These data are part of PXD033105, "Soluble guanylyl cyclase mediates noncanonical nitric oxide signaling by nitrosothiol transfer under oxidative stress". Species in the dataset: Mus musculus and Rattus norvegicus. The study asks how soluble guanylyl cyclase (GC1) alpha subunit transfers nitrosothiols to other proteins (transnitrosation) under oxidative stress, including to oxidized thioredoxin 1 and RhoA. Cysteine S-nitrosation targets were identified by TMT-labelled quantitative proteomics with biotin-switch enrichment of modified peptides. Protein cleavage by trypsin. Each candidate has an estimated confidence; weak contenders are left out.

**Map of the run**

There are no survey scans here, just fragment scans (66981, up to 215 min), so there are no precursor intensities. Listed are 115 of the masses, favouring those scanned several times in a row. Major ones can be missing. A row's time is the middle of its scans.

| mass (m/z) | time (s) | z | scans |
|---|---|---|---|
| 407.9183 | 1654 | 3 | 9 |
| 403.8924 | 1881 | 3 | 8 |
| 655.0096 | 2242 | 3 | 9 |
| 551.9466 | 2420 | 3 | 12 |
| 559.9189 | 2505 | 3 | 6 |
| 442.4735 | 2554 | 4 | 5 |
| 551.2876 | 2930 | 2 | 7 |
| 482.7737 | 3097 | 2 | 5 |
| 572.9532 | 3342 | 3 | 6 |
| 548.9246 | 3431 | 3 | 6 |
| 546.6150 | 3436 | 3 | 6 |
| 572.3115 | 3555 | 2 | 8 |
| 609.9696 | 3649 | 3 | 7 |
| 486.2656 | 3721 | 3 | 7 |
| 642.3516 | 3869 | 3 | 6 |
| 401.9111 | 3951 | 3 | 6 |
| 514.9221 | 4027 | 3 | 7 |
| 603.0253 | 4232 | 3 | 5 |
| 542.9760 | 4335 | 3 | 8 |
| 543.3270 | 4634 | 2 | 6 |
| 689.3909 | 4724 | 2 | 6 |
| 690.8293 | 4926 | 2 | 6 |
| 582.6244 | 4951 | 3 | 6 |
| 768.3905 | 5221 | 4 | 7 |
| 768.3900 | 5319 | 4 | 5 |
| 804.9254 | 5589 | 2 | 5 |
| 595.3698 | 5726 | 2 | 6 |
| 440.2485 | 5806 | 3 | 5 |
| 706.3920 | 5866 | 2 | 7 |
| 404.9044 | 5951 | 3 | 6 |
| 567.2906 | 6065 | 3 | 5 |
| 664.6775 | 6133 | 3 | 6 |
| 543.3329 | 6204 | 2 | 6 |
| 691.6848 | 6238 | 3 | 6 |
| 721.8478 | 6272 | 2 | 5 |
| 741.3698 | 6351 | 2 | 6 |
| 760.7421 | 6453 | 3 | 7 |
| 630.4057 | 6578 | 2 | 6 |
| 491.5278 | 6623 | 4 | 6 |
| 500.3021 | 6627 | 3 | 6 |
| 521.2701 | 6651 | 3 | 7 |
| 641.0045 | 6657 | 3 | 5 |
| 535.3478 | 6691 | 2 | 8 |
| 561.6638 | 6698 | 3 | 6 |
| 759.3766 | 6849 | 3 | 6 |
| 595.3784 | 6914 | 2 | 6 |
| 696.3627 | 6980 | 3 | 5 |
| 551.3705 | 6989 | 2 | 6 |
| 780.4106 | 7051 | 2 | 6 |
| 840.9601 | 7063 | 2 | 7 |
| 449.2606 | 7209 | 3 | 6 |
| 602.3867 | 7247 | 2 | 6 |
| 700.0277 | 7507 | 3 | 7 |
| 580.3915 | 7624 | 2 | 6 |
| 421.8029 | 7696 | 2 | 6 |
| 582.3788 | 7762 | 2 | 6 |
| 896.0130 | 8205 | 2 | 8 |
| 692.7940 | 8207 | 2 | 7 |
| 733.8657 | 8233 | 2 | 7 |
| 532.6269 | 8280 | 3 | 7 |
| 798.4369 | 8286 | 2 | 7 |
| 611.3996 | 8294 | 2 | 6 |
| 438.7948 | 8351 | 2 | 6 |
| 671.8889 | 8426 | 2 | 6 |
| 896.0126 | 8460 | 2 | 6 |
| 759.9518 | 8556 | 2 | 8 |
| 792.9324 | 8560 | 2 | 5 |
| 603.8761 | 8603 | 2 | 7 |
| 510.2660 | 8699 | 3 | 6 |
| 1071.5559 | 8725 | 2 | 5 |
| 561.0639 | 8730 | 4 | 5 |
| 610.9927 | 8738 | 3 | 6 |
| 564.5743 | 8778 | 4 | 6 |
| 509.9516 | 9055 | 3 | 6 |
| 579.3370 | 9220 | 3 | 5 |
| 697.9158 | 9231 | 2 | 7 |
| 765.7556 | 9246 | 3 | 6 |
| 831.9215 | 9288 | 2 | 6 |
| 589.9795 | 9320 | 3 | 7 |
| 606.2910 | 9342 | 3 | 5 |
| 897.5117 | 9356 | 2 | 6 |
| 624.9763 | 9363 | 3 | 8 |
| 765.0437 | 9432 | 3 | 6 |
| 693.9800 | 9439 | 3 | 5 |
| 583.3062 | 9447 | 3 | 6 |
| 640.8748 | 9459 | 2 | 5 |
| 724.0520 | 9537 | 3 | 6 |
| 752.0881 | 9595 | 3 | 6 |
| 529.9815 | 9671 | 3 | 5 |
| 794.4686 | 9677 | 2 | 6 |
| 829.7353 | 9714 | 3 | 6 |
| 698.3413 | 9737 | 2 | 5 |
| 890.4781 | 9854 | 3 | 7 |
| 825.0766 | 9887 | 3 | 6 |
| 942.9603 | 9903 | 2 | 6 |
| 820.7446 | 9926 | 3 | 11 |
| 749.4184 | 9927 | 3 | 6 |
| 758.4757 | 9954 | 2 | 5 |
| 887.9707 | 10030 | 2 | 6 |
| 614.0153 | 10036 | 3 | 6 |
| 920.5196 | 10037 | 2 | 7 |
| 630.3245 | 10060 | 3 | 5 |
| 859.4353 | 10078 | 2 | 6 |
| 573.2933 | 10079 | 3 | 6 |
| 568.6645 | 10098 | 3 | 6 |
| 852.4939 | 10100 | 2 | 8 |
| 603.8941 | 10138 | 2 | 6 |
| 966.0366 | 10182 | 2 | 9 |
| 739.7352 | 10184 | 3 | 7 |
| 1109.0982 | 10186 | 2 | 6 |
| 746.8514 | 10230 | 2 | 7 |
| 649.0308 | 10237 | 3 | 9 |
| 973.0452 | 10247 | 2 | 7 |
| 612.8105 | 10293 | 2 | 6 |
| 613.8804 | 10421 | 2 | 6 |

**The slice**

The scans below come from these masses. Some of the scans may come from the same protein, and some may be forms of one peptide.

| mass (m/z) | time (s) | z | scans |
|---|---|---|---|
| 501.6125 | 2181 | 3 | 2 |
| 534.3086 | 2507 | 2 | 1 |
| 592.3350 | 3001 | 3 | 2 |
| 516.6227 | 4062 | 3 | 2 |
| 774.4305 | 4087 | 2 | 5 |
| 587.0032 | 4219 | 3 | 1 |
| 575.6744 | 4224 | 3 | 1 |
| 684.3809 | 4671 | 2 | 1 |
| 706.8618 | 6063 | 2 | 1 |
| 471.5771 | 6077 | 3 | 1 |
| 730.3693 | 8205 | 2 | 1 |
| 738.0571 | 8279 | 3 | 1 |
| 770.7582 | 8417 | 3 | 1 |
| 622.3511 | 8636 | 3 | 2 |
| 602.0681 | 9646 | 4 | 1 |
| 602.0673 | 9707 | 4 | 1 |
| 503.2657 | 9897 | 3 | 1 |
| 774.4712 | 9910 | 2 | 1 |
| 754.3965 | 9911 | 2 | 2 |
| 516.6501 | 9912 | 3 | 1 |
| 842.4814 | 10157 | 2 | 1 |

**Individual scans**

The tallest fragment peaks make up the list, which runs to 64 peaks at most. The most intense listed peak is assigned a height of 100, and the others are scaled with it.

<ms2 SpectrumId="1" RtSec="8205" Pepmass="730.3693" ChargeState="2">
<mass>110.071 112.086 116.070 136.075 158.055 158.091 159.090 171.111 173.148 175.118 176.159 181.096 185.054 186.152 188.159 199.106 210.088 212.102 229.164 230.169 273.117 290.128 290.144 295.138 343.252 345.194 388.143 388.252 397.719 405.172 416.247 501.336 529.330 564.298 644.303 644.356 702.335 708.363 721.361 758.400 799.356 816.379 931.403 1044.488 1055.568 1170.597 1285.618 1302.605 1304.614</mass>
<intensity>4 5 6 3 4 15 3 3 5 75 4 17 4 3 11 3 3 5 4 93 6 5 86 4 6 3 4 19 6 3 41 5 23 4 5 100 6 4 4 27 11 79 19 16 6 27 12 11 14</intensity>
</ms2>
Explained peaks: 175.118 = y1 +R, 290.144 = y2 +D, 405.172 = y3 +D, 702.335 = y6 +PTV, 816.379 = y7 +N, 931.403 = y8 +D, 1044.488 = y9 +I, 416.247 = b1 +(+229.16)-W, 529.330 = b2 +I, 644.356 = b3 +D, 758.400 = b4 +N, 1055.568 = b7 +PTV, 1170.597 = b8 +D, 1285.618 = b9 +D, 158.091 = y1-NH3, 273.117 = y2-NH3, 388.143 = y3-NH3, 799.356 = y7-NH3, 388.252 = a1, 501.336 = a2, 721.361 = precursor-H2O^2, 171.111 = internal PT-CO, 181.096 = internal PT-H2O, 199.106 = internal PT, 212.102 = internal NP, 112.086 = Imm-R-NH3, 159.090 = Imm-W, 230.169 = whole tag
Assignment: (+229.16)-WIDNPTVDDR, 0.99
From: Vinculin (Vcl, P85972, Rattus norvegicus)

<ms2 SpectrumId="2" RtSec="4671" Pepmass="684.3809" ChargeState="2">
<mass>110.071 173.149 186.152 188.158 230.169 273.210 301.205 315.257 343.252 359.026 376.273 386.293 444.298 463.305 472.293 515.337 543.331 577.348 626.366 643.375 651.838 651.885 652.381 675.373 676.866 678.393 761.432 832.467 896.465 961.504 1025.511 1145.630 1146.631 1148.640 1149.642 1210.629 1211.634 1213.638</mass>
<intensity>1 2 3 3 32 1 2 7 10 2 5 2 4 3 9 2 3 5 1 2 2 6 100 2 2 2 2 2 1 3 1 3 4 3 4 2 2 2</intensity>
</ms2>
Explained peaks: 376.273 = y1 +K(+229.16), 463.305 = y2 +S, 577.348 = y3 +N, 678.393 = y4 +T, 896.465 = y6 +AM(+15.99), 1025.511 = y7 +E, 343.252 = b1 +(+229.16)-L, 472.293 = b2 +E, 543.331 = b3 +A, 761.432 = y5-CH4SO, 832.467 = y6-CH4SO, 961.504 = y7-CH4SO, 626.366 = b4-CH4SO, 315.257 = a1, 444.298 = a2, 515.337 = a3, 652.381 = precursor-CH4SO^2, 675.373 = precursor-H2O^2, 230.169 = whole tag
Assignment: (+229.16)-LEAM(+15.99)TNSK(+229.16), 0.99
From: Vinculin (Vcl, P85972, Rattus norvegicus)

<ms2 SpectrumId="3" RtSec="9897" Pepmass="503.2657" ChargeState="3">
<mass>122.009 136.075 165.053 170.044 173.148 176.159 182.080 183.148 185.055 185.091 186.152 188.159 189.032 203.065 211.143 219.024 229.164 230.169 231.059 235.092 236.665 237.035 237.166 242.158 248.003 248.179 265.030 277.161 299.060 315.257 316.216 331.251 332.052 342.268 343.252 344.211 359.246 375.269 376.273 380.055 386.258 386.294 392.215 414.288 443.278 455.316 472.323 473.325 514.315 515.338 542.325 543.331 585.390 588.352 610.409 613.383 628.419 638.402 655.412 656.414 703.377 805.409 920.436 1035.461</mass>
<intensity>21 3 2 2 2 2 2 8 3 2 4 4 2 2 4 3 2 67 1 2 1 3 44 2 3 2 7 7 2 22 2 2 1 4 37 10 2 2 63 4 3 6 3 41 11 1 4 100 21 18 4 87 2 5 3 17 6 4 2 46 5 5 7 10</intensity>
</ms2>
Explained peaks: 376.273 = y1 +K(+229.16), 473.325 = y2 +P, 237.166 = y2^2, 588.352 = y3 +D, 703.377 = y4 +D, 343.252 = b1 +(+229.16)-I, 414.288 = b2 +A, 543.331 = b3 +E, 656.414 = b4 +L, 805.409 = b5 +C(+45.99), 920.436 = b6 +D, 1035.461 = b7 +D, 359.246 = y1-NH3, 455.316 = y2-H2O, 638.402 = b4-H2O, 315.257 = a1, 386.294 = a2, 515.338 = a3, 628.419 = a4, 203.065 = internal DD-CO, 231.059 = internal DD, 237.035 = internal C(+45.99)D-CO, 265.030 = internal C(+45.99)D, 380.055 = internal C(+45.99)DD, 230.169 = whole tag
Assignment: (+229.16)-IAELC(+45.99)DDPK(+229.16), 0.99
From: Vinculin (Vcl, P85972, Rattus norvegicus)

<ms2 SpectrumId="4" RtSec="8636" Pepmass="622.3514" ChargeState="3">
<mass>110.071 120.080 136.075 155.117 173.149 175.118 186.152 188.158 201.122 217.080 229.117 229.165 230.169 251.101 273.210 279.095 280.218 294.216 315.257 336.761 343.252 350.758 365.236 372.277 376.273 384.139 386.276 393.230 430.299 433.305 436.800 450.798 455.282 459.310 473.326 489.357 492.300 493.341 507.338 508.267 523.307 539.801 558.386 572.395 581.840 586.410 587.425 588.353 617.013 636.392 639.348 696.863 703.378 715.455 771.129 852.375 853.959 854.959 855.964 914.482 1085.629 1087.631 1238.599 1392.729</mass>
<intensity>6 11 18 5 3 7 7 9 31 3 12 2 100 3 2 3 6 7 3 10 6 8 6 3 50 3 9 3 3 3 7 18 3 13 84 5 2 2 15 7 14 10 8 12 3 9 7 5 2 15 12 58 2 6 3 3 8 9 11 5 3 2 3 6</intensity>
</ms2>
Relative to scan 3, the neutral mass is about 357.26 Da heavier. The peaks in common include scan 3's y1, y2, y3 and y4. Moved by the same mass: that scan's b7 to 1392.729 (b8 here).
Explained peaks: 376.273 = y1 +K(+229.16), 473.326 = y2 +P, 588.353 = y3 +D, 703.378 = y4 +D, 852.375 = y5 +C(+45.99), 587.425 = b1 +(+229.16)-K(+229.16), 294.216 = b1^2, 350.758 = b2^2 +I, 386.276 = b3^2 +A, 450.798 = b4^2 +E, 507.338 = b5^2 +L, 581.840 = b6^2 +C(+45.99), 639.348 = b7^2 +D, 1392.729 = b8 +D, 696.863 = b8^2, 230.169 = whole tag
Assignment: (+229.16)-K(+229.16)IAELC(+45.99)DDPK(+229.16), 0.99
From: Vinculin (Vcl, P85972, Rattus norvegicus)

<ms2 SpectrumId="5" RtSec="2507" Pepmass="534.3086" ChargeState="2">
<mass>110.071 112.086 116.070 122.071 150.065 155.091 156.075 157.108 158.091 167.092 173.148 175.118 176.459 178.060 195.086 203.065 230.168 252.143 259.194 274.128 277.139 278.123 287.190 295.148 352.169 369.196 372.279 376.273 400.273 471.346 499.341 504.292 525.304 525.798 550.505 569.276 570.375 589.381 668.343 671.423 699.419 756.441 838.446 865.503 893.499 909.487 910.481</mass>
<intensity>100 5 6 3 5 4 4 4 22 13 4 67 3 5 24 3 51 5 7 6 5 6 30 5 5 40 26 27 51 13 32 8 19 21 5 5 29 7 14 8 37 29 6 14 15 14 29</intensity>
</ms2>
Explained peaks: 175.118 = y1 +R, 369.196 = y3 +GH, 569.276 = y5 +AE, 668.343 = y6 +V, 287.190 = b1 +(+229.16)-G, 400.273 = b2 +L, 499.341 = b3 +V, 570.375 = b4 +A, 699.419 = b5 +E, 756.441 = b6 +G, 893.499 = b7 +H, 157.108 = y1-H2O, 158.091 = y1-NH3, 295.148 = y2-NH3, 352.169 = y3-NH3, 259.194 = a1, 372.279 = a2, 471.346 = a3, 671.423 = a5, 865.503 = a7, 525.304 = precursor-H2O^2, 525.798 = precursor-NH3^2, 167.092 = internal GH-CO, 195.086 = internal GH, 110.071 = Imm-H, 112.086 = Imm-R-NH3, 230.168 = whole tag
Assignment: (+229.16)-GLVAEGHR, 0.99
From: Vinculin (Vcl, P85972, Rattus norvegicus)

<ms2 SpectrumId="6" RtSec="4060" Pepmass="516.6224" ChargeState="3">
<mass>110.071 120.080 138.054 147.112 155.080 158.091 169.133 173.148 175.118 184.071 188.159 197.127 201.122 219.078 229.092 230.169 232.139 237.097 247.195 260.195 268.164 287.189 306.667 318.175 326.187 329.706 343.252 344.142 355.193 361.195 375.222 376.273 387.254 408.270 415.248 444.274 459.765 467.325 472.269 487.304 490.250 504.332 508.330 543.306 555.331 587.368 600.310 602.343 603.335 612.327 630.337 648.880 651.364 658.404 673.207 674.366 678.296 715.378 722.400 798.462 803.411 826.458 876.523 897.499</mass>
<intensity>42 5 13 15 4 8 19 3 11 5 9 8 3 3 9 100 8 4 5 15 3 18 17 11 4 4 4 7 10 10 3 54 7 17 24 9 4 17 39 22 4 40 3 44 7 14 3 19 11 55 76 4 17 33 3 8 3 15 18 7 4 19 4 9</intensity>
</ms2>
Explained peaks: 376.273 = y1 +K(+229.16), 504.332 = y2 +Q, 651.364 = y3 +M(+15.99), 326.187 = y3^2, 722.400 = y4 +A, 459.765 = y6^2 +PV, 287.189 = b1 +(+229.16)-G, 415.248 = b2 +Q, 472.269 = b3 +G, 543.306 = b4 +A, 630.337 = b5 +S, 826.458 = b7 +PV, 897.499 = b8 +A, 487.304 = y2-NH3, 587.368 = y3-CH4SO, 658.404 = y4-CH4SO, 612.327 = b5-H2O, 387.254 = a2, 444.274 = a3, 602.343 = a5, 798.462 = a7, 169.133 = internal PV-CO, 197.127 = internal PV, 219.078 = internal AM(+15.99), 268.164 = internal PVA, 355.193 = internal ASPV, 230.169 = whole tag
Assignment: (+229.16)-GQGASPVAM(+15.99)QK(+229.16), 0.99
From: Vinculin (Vcl, P85972, Rattus norvegicus)

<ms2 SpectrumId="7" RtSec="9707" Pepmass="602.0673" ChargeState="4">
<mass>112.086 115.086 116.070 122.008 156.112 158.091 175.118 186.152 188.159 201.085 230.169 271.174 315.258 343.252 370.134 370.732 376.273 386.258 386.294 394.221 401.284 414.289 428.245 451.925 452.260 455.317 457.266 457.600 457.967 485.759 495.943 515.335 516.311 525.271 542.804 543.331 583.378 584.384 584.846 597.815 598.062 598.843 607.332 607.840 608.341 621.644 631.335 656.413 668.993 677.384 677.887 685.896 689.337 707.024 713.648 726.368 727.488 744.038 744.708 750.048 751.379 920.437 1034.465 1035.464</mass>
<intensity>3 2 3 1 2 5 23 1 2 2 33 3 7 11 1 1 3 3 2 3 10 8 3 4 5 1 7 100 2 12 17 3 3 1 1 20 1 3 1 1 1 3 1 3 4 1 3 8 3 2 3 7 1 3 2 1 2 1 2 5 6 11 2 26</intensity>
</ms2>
Against scan 3, the neutral mass is about 897.46 Da heavier. Shared peaks include scan 3's b1, b2, b3, b4, b6 and b7. Moved by the same mass, divided by the ion's charge: scan 3's y2^2 to 685.896 (y9^2 here).
Explained peaks: 175.118 = y1 +R, 401.284 = y3 +IL, 516.311 = y4 +D, 631.335 = y5 +D, 394.221 = y6^2 +R, 685.896 = y9^2 +PK(+229.16)E, 457.600 = y9^3, 495.943 = y10^3 +D, 621.644 = y13^3 +LC(+45.99)D, 343.252 = b1 +(+229.16)-I, 414.289 = b2 +A, 543.331 = b3 +E, 656.413 = b4 +L, 920.437 = b6 +C(+45.99)D, 1035.464 = b7 +D, 668.993 = b13^3, 158.091 = y1-NH3, 271.174 = y2-NH3, 677.384 = y9-NH3^2, 315.258 = a1, 386.294 = a2, 515.335 = a3, 597.815 = precursor-NH3^4, 201.085 = internal AE, 455.317 = internal PK(+229.16), 112.086 = Imm-R-NH3, 230.169 = whole tag, 598.062 = precursor-NH3^4+i
Assignment: (+229.16)-IAELC(+45.99)DDPK(+229.16)ERDDILR, 0.99
From: Vinculin (Vcl, P85972, Rattus norvegicus)

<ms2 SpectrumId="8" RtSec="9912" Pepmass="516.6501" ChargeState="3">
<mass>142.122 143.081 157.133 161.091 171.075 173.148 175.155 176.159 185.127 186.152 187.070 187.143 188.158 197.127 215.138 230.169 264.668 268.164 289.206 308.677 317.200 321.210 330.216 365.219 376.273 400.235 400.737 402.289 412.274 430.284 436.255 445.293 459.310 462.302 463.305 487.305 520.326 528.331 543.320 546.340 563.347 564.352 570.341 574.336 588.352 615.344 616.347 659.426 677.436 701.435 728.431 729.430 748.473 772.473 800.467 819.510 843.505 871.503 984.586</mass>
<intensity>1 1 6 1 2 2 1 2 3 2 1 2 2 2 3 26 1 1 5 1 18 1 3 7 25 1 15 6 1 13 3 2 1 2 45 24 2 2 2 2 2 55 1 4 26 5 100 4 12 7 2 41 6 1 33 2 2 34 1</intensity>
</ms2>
Explained peaks: 376.273 = y1 +K(+229.16), 463.305 = y2 +S, 564.352 = y3 +T, 677.436 = y4 +L, 748.473 = y5 +A, 819.510 = y6 +A, 317.200 = b1 +(+229.16)-S, 430.284 = b2 +L, 487.305 = b3 +G, 616.347 = b4 +E, 729.430 = b5 +I, 800.467 = b6 +A, 871.503 = b7 +A, 984.586 = b8 +L, 445.293 = y2-H2O, 546.340 = y3-H2O, 659.426 = y4-H2O, 330.216 = y4-H2O^2, 412.274 = b2-H2O, 289.206 = a1, 402.289 = a2, 459.310 = a3, 588.352 = a4, 701.435 = a5, 772.473 = a6, 843.505 = a7, 143.081 = internal AA, 157.133 = internal IA-CO, 185.127 = internal IA, 187.070 = internal GE, 187.143 = internal LT-CO, 197.127 = internal LT-H2O, 215.138 = internal LT, 230.169 = whole tag
Assignment: (+229.16)-SLGEIAALTSK(+229.16), 0.99
From: Vinculin (Vcl, P85972, Rattus norvegicus)

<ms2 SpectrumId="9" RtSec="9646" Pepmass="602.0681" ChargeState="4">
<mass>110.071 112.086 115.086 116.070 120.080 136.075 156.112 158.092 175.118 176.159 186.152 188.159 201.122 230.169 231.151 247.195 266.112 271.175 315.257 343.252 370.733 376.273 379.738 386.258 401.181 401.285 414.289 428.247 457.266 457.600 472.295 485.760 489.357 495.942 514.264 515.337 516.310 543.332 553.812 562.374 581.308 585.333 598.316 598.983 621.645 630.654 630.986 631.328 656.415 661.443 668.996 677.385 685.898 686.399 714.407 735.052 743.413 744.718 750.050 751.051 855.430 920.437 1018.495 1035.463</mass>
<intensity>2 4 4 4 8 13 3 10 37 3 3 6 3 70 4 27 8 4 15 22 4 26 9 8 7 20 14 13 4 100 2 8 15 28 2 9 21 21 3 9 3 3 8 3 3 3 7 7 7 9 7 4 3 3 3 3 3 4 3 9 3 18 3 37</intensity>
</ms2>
The same precursor as scan 7. The peaks in common include scan 7's b13^3, y1, y3, y4, y9^2, y9^3, y10^3 and y13^3.
Explained peaks: 175.118 = y1 +R, 401.285 = y3 +IL, 516.310 = y4 +D, 685.898 = y9^2, 457.600 = y9^3, 743.413 = y10^2 +D, 495.942 = y10^3, 621.645 = y13^3 +LC(+45.99)D, 343.252 = b1 +(+229.16)-I, 414.289 = b2 +A, 543.332 = b3 +E, 656.415 = b4 +L, 920.437 = b6 +C(+45.99)D, 1035.463 = b7 +D, 630.654 = b12^3, 668.996 = b13^3 +D, 158.092 = y1-NH3, 271.175 = y2-NH3, 677.385 = y9-NH3^2, 315.257 = a1, 515.337 = a3, 112.086 = Imm-R-NH3, 230.169 = whole tag, 630.986 = b12^3+i, 686.399 = y9^2+i
Assignment: (+229.16)-IAELC(+45.99)DDPK(+229.16)ERDDILR, 0.99
From: Vinculin (Vcl, P85972, Rattus norvegicus)

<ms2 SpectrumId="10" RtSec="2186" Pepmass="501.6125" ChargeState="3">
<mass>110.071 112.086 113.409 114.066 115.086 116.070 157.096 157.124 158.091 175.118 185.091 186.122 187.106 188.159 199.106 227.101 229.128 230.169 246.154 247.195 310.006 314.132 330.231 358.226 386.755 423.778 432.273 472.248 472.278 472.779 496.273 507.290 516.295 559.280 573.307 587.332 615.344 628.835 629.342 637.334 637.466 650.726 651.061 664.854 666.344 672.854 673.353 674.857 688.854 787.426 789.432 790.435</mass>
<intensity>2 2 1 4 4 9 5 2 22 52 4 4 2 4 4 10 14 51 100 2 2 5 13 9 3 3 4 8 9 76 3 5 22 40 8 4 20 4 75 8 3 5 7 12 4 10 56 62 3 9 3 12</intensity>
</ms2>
Explained peaks: 175.118 = y1 +R, 246.154 = y2 +A, 472.248 = y4 +PE, 559.280 = y5 +S, 573.307 = y9^2, 358.226 = b1 +(+229.16)-Q, 386.755 = b3^2 +GK(+229.16), 472.779 = b5^2 +GD, 516.295 = b6^2 +S, 629.342 = b8^2 +PE, 664.854 = b9^2 +A, 158.091 = y1-NH3, 229.128 = y2-NH3, 507.290 = b6-H2O^2, 330.231 = a1, 157.096 = internal SP-CO, 185.091 = internal SP, 199.106 = internal PE-CO, 227.101 = internal PE, 314.132 = internal SPE, 587.332 = internal GK(+229.16)GD, 112.086 = Imm-R-NH3, 230.169 = whole tag
Assignment: (+229.16)-QGK(+229.16)GDSPEAR, 0.98
From: Vinculin (Vcl, P85972, Rattus norvegicus)

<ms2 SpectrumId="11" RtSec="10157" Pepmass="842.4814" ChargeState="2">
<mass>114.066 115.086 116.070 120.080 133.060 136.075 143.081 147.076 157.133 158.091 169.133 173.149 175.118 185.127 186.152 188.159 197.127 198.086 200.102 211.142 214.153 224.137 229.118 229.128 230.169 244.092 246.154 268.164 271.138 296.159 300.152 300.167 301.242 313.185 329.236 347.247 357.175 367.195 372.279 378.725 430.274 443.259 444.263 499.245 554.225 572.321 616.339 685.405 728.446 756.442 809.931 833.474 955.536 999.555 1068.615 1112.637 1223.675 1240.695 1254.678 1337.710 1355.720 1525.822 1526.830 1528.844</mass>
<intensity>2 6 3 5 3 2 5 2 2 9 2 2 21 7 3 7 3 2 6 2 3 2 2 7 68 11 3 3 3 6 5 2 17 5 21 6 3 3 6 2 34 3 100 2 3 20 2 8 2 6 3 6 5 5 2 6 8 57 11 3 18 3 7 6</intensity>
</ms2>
Explained peaks: 175.118 = y1 +R, 246.154 = y2 +A, 430.274 = y4 +LA, 616.339 = y6 +AD, 999.555 = y10, 1112.637 = y11 +L, 1240.695 = y12 +Q, 1355.720 = y13 +D, 329.236 = b1 +(+229.16)-V, 444.263 = b2 +D, 572.321 = b3 +Q, 685.405 = b4 +L, 756.442 = b5 +A, 955.536 = b7 +AQ, 1068.615 = b8 +L, 1254.678 = b10 +AD, 158.091 = y1-NH3, 229.128 = y2-NH3, 300.167 = y3-NH3, 1223.675 = y12-NH3, 1337.710 = y13-H2O, 301.242 = a1, 728.446 = a5, 833.474 = precursor-H2O^2, 115.086 = internal AA-CO, 143.081 = internal AA, 157.133 = internal LA-CO, 185.127 = internal LA, 200.102 = internal AQ, 229.118 = internal DL, 244.092 = internal DQ, 271.138 = internal AAQ, 300.152 = internal LAD, 313.185 = internal QLA, 357.175 = internal DQL, 230.169 = whole tag
Assignment: (+229.16)-VDQLAAQLADLAAR, 0.99
From: Vinculin (Vcl, P85972, Rattus norvegicus)

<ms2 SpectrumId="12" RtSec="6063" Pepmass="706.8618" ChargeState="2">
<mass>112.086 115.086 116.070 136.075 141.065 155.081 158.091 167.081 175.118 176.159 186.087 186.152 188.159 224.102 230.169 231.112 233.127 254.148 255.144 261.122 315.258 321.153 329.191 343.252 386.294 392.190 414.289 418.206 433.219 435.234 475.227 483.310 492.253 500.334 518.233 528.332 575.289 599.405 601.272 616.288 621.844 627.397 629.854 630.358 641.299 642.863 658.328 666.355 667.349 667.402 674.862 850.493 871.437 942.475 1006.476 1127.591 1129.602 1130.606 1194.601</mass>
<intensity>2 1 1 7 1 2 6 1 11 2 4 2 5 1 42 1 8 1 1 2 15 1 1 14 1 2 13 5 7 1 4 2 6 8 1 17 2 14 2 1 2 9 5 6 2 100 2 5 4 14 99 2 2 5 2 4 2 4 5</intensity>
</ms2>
Explained peaks: 175.118 = y1 +R, 435.234 = y3 +PY, 492.253 = y4 +G, 343.252 = b1 +(+229.16)-L, 414.289 = b2 +A, 528.332 = b3 +N, 627.397 = b4 +V, 158.091 = y1-NH3, 321.153 = y2-NH3, 418.206 = y3-NH3, 475.227 = y4-NH3, 575.289 = y5-CH4SO, 1006.476 = y9-CH4SO, 315.258 = a1, 386.294 = a2, 500.334 = a3, 599.405 = a4, 674.862 = precursor-CH4SO^2, 112.086 = Imm-R-NH3, 136.075 = Imm-Y, 230.169 = whole tag
Assignment: (+229.16)-LANVM(+15.99)M(+15.99)GPYR, 0.99
From: Vinculin (Vcl, P85972, Rattus norvegicus)

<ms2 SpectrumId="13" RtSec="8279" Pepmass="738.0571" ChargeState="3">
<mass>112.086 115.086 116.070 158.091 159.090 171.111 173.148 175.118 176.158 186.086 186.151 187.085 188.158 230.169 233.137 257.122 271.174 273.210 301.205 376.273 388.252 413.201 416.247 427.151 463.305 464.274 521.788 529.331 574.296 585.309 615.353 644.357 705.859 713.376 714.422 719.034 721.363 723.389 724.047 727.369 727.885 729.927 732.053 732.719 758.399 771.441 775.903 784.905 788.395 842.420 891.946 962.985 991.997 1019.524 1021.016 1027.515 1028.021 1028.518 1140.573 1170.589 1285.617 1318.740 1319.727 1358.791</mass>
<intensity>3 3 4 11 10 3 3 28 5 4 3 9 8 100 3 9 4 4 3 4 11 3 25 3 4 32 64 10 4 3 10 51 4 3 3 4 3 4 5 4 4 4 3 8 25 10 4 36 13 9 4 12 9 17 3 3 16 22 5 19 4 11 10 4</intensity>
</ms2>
Relative to scan 1, the neutral mass is about 752.43 Da heavier. Shared peaks include that scan's b1, b2, b3, b4, b8, b9 and y1.
Explained peaks: 175.118 = y1 +R, 615.353 = y6, 714.422 = y7 +V, 771.441 = y8 +G, 464.274 = y9^2 +R, 521.788 = y10^2 +D, 727.885 = y14^2, 784.905 = y15^2 +N, 842.420 = y16^2 +D, 416.247 = b1 +(+229.16)-W, 529.331 = b2 +I, 644.357 = b3 +D, 758.399 = b4 +N, 1170.589 = b8, 1285.617 = b9 +D, 721.363 = b10^2 +R, 891.946 = b14^2, 962.985 = b16^2 +AA, 1019.524 = b17^2 +I, 158.091 = y1-NH3, 271.174 = y2-NH3, 1140.573 = y11-NH3, 775.903 = y15-H2O^2, 388.252 = a1, 732.053 = precursor-H2O^3, 186.086 = internal GQ, 257.122 = internal GQA, 413.201 = internal PTVD, 112.086 = Imm-R-NH3, 159.090 = Imm-W, 230.169 = whole tag
Assignment: (+229.16)-WIDNPTVDDRGVGQAAIR, 0.99
From: Vinculin (Vcl, P85972, Rattus norvegicus)

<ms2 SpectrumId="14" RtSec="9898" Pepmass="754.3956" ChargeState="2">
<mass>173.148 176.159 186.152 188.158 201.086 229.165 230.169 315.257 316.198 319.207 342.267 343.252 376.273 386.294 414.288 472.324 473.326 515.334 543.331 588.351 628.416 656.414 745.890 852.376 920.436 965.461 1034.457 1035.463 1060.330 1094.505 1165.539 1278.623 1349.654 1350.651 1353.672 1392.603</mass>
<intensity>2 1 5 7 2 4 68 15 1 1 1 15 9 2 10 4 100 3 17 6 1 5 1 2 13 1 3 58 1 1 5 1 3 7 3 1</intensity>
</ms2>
Same neutral mass as scan 3, at another charge and at about the same time. The peaks in common include that scan's b2, b3, b4, b6, b7, y1, y2 and y3.
Explained peaks: 376.273 = y1 +K(+229.16), 473.326 = y2 +P, 588.351 = y3 +D, 852.376 = y5 +C(+45.99)D, 965.461 = y6 +L, 1094.505 = y7 +E, 1165.539 = y8 +A, 343.252 = b1 +(+229.16)-I, 414.288 = b2 +A, 543.331 = b3 +E, 656.414 = b4 +L, 920.436 = b6 +C(+45.99)D, 1035.463 = b7 +D, 315.257 = a1, 386.294 = a2, 515.334 = a3, 628.416 = a4, 201.086 = internal AE, 230.169 = whole tag
Assignment: (+229.16)-IAELC(+45.99)DDPK(+229.16), 0.99
From: Vinculin (Vcl, P85972, Rattus norvegicus)

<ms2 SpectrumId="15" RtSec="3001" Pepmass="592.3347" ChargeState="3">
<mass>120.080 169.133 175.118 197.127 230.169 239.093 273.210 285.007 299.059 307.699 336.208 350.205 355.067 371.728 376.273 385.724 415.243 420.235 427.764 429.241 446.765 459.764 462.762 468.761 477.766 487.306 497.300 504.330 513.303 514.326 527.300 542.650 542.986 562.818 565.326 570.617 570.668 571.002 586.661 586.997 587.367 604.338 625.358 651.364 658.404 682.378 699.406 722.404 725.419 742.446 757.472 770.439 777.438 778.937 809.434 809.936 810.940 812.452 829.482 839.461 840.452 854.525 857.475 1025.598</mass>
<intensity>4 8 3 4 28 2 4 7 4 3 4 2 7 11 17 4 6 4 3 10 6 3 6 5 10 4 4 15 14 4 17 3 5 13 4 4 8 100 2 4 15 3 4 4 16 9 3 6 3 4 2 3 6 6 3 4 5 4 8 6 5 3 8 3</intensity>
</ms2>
Against scan 6, the neutral mass is about 227.14 Da heavier. Shared peaks include that scan's y1, y2, y3, y4 and y6^2. Moved by the same mass: that scan's b1 to 514.326 (b3 here), b3 to 699.406 (b5 here), b4 to 770.439 (b6 here), b5 to 857.475 (b7 here).
Explained peaks: 376.273 = y1 +K(+229.16), 504.330 = y2 +Q, 651.364 = y3 +M(+15.99), 722.404 = y4 +A, 459.764 = y6^2 +PV, 514.326 = b3 +(+229.16)-ARG, 699.406 = b5 +QG, 350.205 = b5^2, 770.439 = b6 +A, 385.724 = b6^2, 857.475 = b7 +S, 429.241 = b7^2, 477.766 = b8^2 +P, 527.300 = b9^2 +V, 562.818 = b10^2 +A, 487.306 = y2-NH3, 587.367 = y3-CH4SO, 658.404 = y4-CH4SO, 757.472 = y5-CH4SO, 854.525 = y6-CH4SO, 427.764 = y6-CH4SO^2, 497.300 = b3-NH3, 625.358 = b4-NH3, 682.378 = b5-NH3, 839.461 = b7-H2O, 840.452 = b7-NH3, 420.235 = b7-H2O^2, 468.761 = b8-H2O^2, 273.210 = a1, 742.446 = a6, 829.482 = a7, 571.002 = precursor-CH4SO^3, 586.661 = precursor-NH3^3, 230.169 = whole tag
Assignment: (+229.16)-ARGQGASPVAM(+15.99)QK(+229.16), 0.99
From: Vinculin (Vcl, P85972, Rattus norvegicus)

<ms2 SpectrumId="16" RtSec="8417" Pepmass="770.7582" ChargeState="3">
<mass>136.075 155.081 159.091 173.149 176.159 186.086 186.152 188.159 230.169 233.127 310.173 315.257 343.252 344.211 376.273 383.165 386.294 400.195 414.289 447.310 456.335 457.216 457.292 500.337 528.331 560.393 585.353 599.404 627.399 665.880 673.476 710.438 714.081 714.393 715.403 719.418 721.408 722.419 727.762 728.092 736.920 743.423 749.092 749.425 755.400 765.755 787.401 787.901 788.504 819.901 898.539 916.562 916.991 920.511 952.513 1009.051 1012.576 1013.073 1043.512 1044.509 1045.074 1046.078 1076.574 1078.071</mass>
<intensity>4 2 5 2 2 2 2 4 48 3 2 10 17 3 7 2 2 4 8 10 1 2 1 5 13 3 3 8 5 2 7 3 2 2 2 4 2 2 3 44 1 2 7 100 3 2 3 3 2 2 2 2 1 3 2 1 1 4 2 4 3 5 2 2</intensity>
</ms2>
Against scan 12, the neutral mass is about 897.54 Da heavier. The peaks in common include scan 12's b1, b2, b3 and b4.
Explained peaks: 376.273 = y1 +K(+229.16), 447.310 = y2 +A, 560.393 = y3 +L, 673.476 = y4 +L, 788.504 = y5 +D, 916.562 = y6 +Q, 343.252 = b1 +(+229.16)-L, 414.289 = b2 +A, 528.331 = b3 +N, 627.399 = b4 +V, 710.438 = b5-CH4SO, 315.257 = a1, 386.294 = a2, 500.337 = a3, 599.404 = a4, 749.425 = precursor-CH4SO^3, 136.075 = Imm-Y, 230.169 = whole tag
Assignment: (+229.16)-LANVM(+15.99)M(+15.99)GPYRQDLLAK(+229.16), 0.99
From: Vinculin (Vcl, P85972, Rattus norvegicus)

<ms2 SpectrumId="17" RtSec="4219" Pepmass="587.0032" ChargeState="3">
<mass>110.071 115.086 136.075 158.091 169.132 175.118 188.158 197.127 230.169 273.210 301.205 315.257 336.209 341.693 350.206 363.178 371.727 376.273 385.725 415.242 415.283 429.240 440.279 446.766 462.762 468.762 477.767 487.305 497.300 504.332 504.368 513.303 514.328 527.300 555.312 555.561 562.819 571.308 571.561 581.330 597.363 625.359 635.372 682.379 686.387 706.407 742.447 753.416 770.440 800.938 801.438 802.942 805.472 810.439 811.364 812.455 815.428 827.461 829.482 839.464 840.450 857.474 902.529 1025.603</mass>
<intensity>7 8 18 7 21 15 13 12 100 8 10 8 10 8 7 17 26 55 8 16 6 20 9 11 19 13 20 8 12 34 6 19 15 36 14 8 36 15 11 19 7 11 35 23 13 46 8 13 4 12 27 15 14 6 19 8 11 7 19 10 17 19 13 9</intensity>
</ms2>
Relative to scan 15, the neutral mass is about 15.99 Da lighter. Shared peaks include that scan's b6^2, b7, b7^2, b8^2, b9^2, b10^2, y1 and y2. Moved by the same mass: that scan's y3 to 635.372, y4 to 706.407.
Explained peaks: 376.273 = y1 +K(+229.16), 504.332 = y2 +Q, 635.372 = y3 +M, 706.407 = y4 +A, 805.472 = y5 +V, 902.529 = y6 +P, 301.205 = b1 +(+229.16)-A, 514.328 = b3 +RG, 350.206 = b5^2 +QG, 770.440 = b6 +A, 385.725 = b6^2, 857.474 = b7 +S, 429.240 = b7^2, 477.767 = b8^2 +P, 527.300 = b9^2 +V, 562.819 = b10^2 +A, 487.305 = y2-NH3, 440.279 = b2-NH3, 497.300 = b3-NH3, 625.359 = b4-NH3, 682.379 = b5-NH3, 341.693 = b5-NH3^2, 753.416 = b6-NH3, 839.464 = b7-H2O, 840.450 = b7-NH3, 468.762 = b8-H2O^2, 273.210 = a1, 742.447 = a6, 829.482 = a7, 581.330 = precursor-NH3^3, 169.132 = internal PV-CO, 197.127 = internal PV, 230.169 = whole tag
Assignment: (+229.16)-ARGQGASPVAMQK(+229.16), 0.99
From: Vinculin (Vcl, P85972, Rattus norvegicus)

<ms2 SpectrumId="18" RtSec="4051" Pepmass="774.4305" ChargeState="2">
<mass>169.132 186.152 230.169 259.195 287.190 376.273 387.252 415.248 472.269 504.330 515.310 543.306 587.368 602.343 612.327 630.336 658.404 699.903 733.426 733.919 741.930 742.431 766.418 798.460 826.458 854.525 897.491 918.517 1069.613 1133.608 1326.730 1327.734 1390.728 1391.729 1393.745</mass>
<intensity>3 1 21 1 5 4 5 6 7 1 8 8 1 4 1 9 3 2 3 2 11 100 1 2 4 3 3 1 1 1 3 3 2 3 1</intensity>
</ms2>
Same neutral mass as scan 6, at another charge and at about the same time. The peaks in common include that scan's b2, b3, b4, b5, b7, b8, y1 and y2.
Explained peaks: 376.273 = y1 +K(+229.16), 504.330 = y2 +Q, 918.517 = y6, 1133.608 = y9 +GAS, 287.190 = b1 +(+229.16)-G, 415.248 = b2 +Q, 472.269 = b3 +G, 543.306 = b4 +A, 630.336 = b5 +S, 826.458 = b7 +PV, 897.491 = b8 +A, 587.368 = y3-CH4SO, 658.404 = y4-CH4SO, 854.525 = y6-CH4SO, 1069.613 = y9-CH4SO, 612.327 = b5-H2O, 259.195 = a1, 387.252 = a2, 515.310 = a4, 602.343 = a5, 798.460 = a7, 742.431 = precursor-CH4SO^2, 230.169 = whole tag
Assignment: (+229.16)-GQGASPVAM(+15.99)QK(+229.16), 0.99
From: Vinculin (Vcl, P85972, Rattus norvegicus)

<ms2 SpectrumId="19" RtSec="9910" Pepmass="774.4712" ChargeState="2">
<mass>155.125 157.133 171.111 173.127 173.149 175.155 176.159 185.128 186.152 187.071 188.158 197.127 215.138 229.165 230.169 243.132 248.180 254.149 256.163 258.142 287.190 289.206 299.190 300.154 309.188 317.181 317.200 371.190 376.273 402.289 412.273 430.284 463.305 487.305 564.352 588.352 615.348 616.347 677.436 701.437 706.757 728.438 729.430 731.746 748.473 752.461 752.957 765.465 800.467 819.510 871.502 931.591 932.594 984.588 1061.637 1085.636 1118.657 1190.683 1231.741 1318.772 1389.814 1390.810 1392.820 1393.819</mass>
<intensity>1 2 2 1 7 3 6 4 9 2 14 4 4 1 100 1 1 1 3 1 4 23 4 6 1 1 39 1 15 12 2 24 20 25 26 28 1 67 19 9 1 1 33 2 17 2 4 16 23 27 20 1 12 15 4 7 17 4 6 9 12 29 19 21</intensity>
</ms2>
The same neutral mass as scan 8, at another charge and at about the same time. Recurring here: that scan's b7, b8, y1, y2, y3, y4, y5 and y6.
Explained peaks: 376.273 = y1 +K(+229.16), 463.305 = y2 +S, 564.352 = y3 +T, 677.436 = y4 +L, 748.473 = y5 +A, 819.510 = y6 +A, 932.594 = y7 +I, 1061.637 = y8 +E, 1118.657 = y9 +G, 1231.741 = y10 +L, 317.200 = b1 +(+229.16)-S, 430.284 = b2 +L, 487.305 = b3 +G, 616.347 = b4 +E, 729.430 = b5 +I, 800.467 = b6 +A, 871.502 = b7 +A, 984.588 = b8 +L, 1085.636 = b9 +T, 412.273 = b2-H2O, 289.206 = a1, 402.289 = a2, 588.352 = a4, 701.437 = a5, 765.465 = precursor-H2O^2, 157.133 = internal IA-CO, 171.111 = internal LG, 185.128 = internal IA, 187.071 = internal GE, 197.127 = internal LT-H2O, 215.138 = internal LT, 243.132 = internal EI, 256.163 = internal IAA, 300.154 = internal LGE, 371.190 = internal GEIA, 230.169 = whole tag
Assignment: (+229.16)-SLGEIAALTSK(+229.16), 0.99
From: Vinculin (Vcl, P85972, Rattus norvegicus)

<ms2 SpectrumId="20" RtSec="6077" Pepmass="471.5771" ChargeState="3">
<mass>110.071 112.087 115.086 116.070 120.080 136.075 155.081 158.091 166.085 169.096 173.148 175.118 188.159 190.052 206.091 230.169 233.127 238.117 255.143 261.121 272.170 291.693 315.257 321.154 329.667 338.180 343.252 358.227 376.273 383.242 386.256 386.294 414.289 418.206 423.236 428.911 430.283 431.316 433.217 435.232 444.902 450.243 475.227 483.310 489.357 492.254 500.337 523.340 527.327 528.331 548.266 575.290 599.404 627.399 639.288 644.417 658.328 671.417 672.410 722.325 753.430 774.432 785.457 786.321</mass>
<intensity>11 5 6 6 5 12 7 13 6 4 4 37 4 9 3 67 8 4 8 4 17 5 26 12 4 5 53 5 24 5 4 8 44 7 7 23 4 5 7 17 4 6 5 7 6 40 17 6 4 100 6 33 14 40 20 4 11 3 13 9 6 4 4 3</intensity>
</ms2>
Same neutral mass as scan 12, in a different charge state and at about the same time. The peaks in common include that scan's b1, b2, b3, b4, y1, y3 and y4.
Explained peaks: 175.118 = y1 +R, 338.180 = y2 +Y, 435.232 = y3 +P, 492.254 = y4 +G, 639.288 = y5 +M(+15.99), 786.321 = y6 +M(+15.99), 343.252 = b1 +(+229.16)-L, 414.289 = b2 +A, 528.331 = b3 +N, 627.399 = b4 +V, 774.432 = b5 +M(+15.99), 158.091 = y1-NH3, 321.154 = y2-NH3, 418.206 = y3-NH3, 475.227 = y4-NH3, 238.117 = y4-NH3^2, 575.290 = y5-CH4SO, 722.325 = y6-CH4SO, 315.257 = a1, 386.294 = a2, 500.337 = a3, 599.404 = a4, 450.243 = precursor-CH4SO^3, 155.081 = internal GP, 233.127 = internal PY-CO, 261.121 = internal PY, 112.087 = Imm-R-NH3, 136.075 = Imm-Y, 230.169 = whole tag
Assignment: (+229.16)-LANVM(+15.99)M(+15.99)GPYR, 0.99
From: Vinculin (Vcl, P85972, Rattus norvegicus)

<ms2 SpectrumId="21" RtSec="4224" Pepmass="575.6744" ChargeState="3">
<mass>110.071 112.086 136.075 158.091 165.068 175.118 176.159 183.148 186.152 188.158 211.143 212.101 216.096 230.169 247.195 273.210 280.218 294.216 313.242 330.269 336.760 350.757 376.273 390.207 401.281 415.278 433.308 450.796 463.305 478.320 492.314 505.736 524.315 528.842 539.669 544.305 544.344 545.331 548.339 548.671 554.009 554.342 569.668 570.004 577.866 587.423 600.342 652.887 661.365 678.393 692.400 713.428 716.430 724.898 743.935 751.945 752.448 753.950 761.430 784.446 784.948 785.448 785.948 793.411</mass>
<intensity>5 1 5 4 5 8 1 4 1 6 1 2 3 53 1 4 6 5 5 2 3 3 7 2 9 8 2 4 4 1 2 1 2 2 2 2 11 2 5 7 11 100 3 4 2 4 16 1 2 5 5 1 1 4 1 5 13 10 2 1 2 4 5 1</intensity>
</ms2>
Against scan 2, the neutral mass is about 357.25 Da heavier. Shared peaks include that scan's y1, y2 and y4.
Explained peaks: 376.273 = y1 +K(+229.16), 463.305 = y2 +S, 678.393 = y4 +TN, 587.423 = b1 +(+229.16)-K(+229.16), 294.216 = b1^2, 350.757 = b2^2 +L, 415.278 = b3^2 +E, 450.796 = b4^2 +A, 524.315 = b5^2 +M(+15.99), 661.365 = y4-NH3, 761.430 = y5-CH4SO, 554.342 = precursor-CH4SO^3, 569.668 = precursor-H2O^3, 230.169 = whole tag, 570.004 = precursor-H2O^3+i
Assignment: (+229.16)-K(+229.16)LEAM(+15.99)TNSK(+229.16), 0.90
From: Vinculin (Vcl, P85972, Rattus norvegicus)

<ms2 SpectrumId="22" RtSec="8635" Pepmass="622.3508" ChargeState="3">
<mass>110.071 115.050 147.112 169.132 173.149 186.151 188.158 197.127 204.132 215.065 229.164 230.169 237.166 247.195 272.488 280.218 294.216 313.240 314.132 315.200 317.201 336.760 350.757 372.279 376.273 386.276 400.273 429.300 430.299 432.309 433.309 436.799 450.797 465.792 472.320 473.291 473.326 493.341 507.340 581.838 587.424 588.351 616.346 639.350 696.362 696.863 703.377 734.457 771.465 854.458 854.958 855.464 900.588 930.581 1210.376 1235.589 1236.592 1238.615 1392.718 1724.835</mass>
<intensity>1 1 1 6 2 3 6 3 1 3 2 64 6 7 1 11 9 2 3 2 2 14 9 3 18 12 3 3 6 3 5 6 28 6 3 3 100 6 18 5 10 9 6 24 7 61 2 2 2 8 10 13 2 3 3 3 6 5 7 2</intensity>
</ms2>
The same precursor as scan 4 and at about the same time. Recurring here: scan 4's b6^2, b7^2, b8, b8^2, y1, y2, y3 and y4.
Explained peaks: 376.273 = y1 +K(+229.16), 473.326 = y2 +P, 237.166 = y2^2, 588.351 = y3 +D, 703.377 = y4 +D, 587.424 = b1 +(+229.16)-K(+229.16), 294.216 = b1^2, 350.757 = b2^2 +I, 386.276 = b3^2 +A, 900.588 = b4 +E, 450.797 = b4^2, 507.340 = b5^2 +L, 581.838 = b6^2 +C(+45.99), 639.350 = b7^2 +D, 1392.718 = b8 +D, 696.863 = b8^2, 616.346 = precursor-H2O^3, 230.169 = whole tag
Assignment: (+229.16)-K(+229.16)IAELC(+45.99)DDPK(+229.16), 0.99
From: Vinculin (Vcl, P85972, Rattus norvegicus)

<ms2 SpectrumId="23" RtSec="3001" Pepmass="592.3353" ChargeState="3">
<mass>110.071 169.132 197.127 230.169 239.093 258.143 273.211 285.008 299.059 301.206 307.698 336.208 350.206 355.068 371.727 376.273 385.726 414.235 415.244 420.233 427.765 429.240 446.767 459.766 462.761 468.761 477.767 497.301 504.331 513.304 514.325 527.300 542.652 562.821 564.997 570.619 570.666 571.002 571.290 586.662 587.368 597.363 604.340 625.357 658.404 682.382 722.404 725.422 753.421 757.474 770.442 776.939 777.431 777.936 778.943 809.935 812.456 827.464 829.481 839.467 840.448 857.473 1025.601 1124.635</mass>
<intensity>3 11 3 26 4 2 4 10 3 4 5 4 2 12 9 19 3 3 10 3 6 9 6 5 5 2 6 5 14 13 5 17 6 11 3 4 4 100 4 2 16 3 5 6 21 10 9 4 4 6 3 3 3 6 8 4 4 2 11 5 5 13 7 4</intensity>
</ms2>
Same precursor as scan 15 and at about the same time. Recurring here: scan 15's b7^2, b8^2, b9^2, b10^2, y1, y2, y4 and y6^2.
Explained peaks: 376.273 = y1 +K(+229.16), 504.331 = y2 +Q, 722.404 = y4 +AM(+15.99), 459.766 = y6^2 +PV, 301.206 = b1 +(+229.16)-A, 514.325 = b3 +RG, 350.206 = b5^2 +QG, 770.442 = b6 +A, 385.726 = b6^2, 857.473 = b7 +S, 429.240 = b7^2, 477.767 = b8^2 +P, 527.300 = b9^2 +V, 1124.635 = b10 +A, 562.821 = b10^2, 587.368 = y3-CH4SO, 658.404 = y4-CH4SO, 757.474 = y5-CH4SO, 427.765 = y6-CH4SO^2, 497.301 = b3-NH3, 625.357 = b4-NH3, 682.382 = b5-NH3, 753.421 = b6-NH3, 839.467 = b7-H2O, 840.448 = b7-NH3, 420.233 = b7-H2O^2, 468.761 = b8-H2O^2, 273.211 = a1, 829.481 = a7, 571.002 = precursor-CH4SO^3, 586.662 = precursor-NH3^3, 230.169 = whole tag
Assignment: (+229.16)-ARGQGASPVAM(+15.99)QK(+229.16), 0.99
From: Vinculin (Vcl, P85972, Rattus norvegicus)

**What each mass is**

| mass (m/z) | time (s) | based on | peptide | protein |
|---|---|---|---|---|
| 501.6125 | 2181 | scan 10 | (+229.16)-QGK(+229.16)GDSPEAR | Vcl |
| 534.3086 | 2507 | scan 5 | (+229.16)-GLVAEGHR | Vcl |
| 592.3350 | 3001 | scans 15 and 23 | (+229.16)-ARGQGASPVAM(+15.99)QK(+229.16) | Vcl |
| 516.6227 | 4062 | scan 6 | (+229.16)-GQGASPVAM(+15.99)QK(+229.16) | Vcl |
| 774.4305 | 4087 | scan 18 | (+229.16)-GQGASPVAM(+15.99)QK(+229.16) | Vcl |
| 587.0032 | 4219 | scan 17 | (+229.16)-ARGQGASPVAMQK(+229.16) | Vcl |
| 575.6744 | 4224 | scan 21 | (+229.16)-K(+229.16)LEAM(+15.99)TNSK(+229.16) | Vcl |
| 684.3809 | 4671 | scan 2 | (+229.16)-LEAM(+15.99)TNSK(+229.16) | Vcl |
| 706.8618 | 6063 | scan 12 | (+229.16)-LANVM(+15.99)M(+15.99)GPYR | Vcl |
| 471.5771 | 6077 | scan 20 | (+229.16)-LANVM(+15.99)M(+15.99)GPYR | Vcl |
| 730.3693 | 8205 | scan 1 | (+229.16)-WIDNPTVDDR | Vcl |
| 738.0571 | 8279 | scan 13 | (+229.16)-WIDNPTVDDRGVGQAAIR | Vcl |
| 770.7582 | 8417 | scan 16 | (+229.16)-LANVM(+15.99)M(+15.99)GPYRQDLLAK(+229.16) | Vcl |
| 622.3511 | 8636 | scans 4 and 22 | (+229.16)-K(+229.16)IAELC(+45.99)DDPK(+229.16) | Vcl |
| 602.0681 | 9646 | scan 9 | (+229.16)-IAELC(+45.99)DDPK(+229.16)ERDDILR | Vcl |
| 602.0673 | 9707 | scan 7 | (+229.16)-IAELC(+45.99)DDPK(+229.16)ERDDILR | Vcl |
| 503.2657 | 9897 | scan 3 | (+229.16)-IAELC(+45.99)DDPK(+229.16) | Vcl |
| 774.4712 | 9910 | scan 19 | (+229.16)-SLGEIAALTSK(+229.16) | Vcl |
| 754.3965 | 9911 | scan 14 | (+229.16)-IAELC(+45.99)DDPK(+229.16) | Vcl |
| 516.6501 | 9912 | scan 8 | (+229.16)-SLGEIAALTSK(+229.16) | Vcl |
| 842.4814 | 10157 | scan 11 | (+229.16)-VDQLAAQLADLAAR | Vcl |

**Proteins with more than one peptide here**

- Scans 1, 2, 3, 4, 5, 6, 7, 8, 9, 10, 11, 12, 13, 14, 15, 16, 17, 18, 19, 20, 21, 22 and 23: 15 peptides of Vinculin (Vcl, P85972, Rattus norvegicus). These scans cover residues 340-352, 373-381, 417-444, 451-460, 503-544 and 548-561 of its 1066 residues.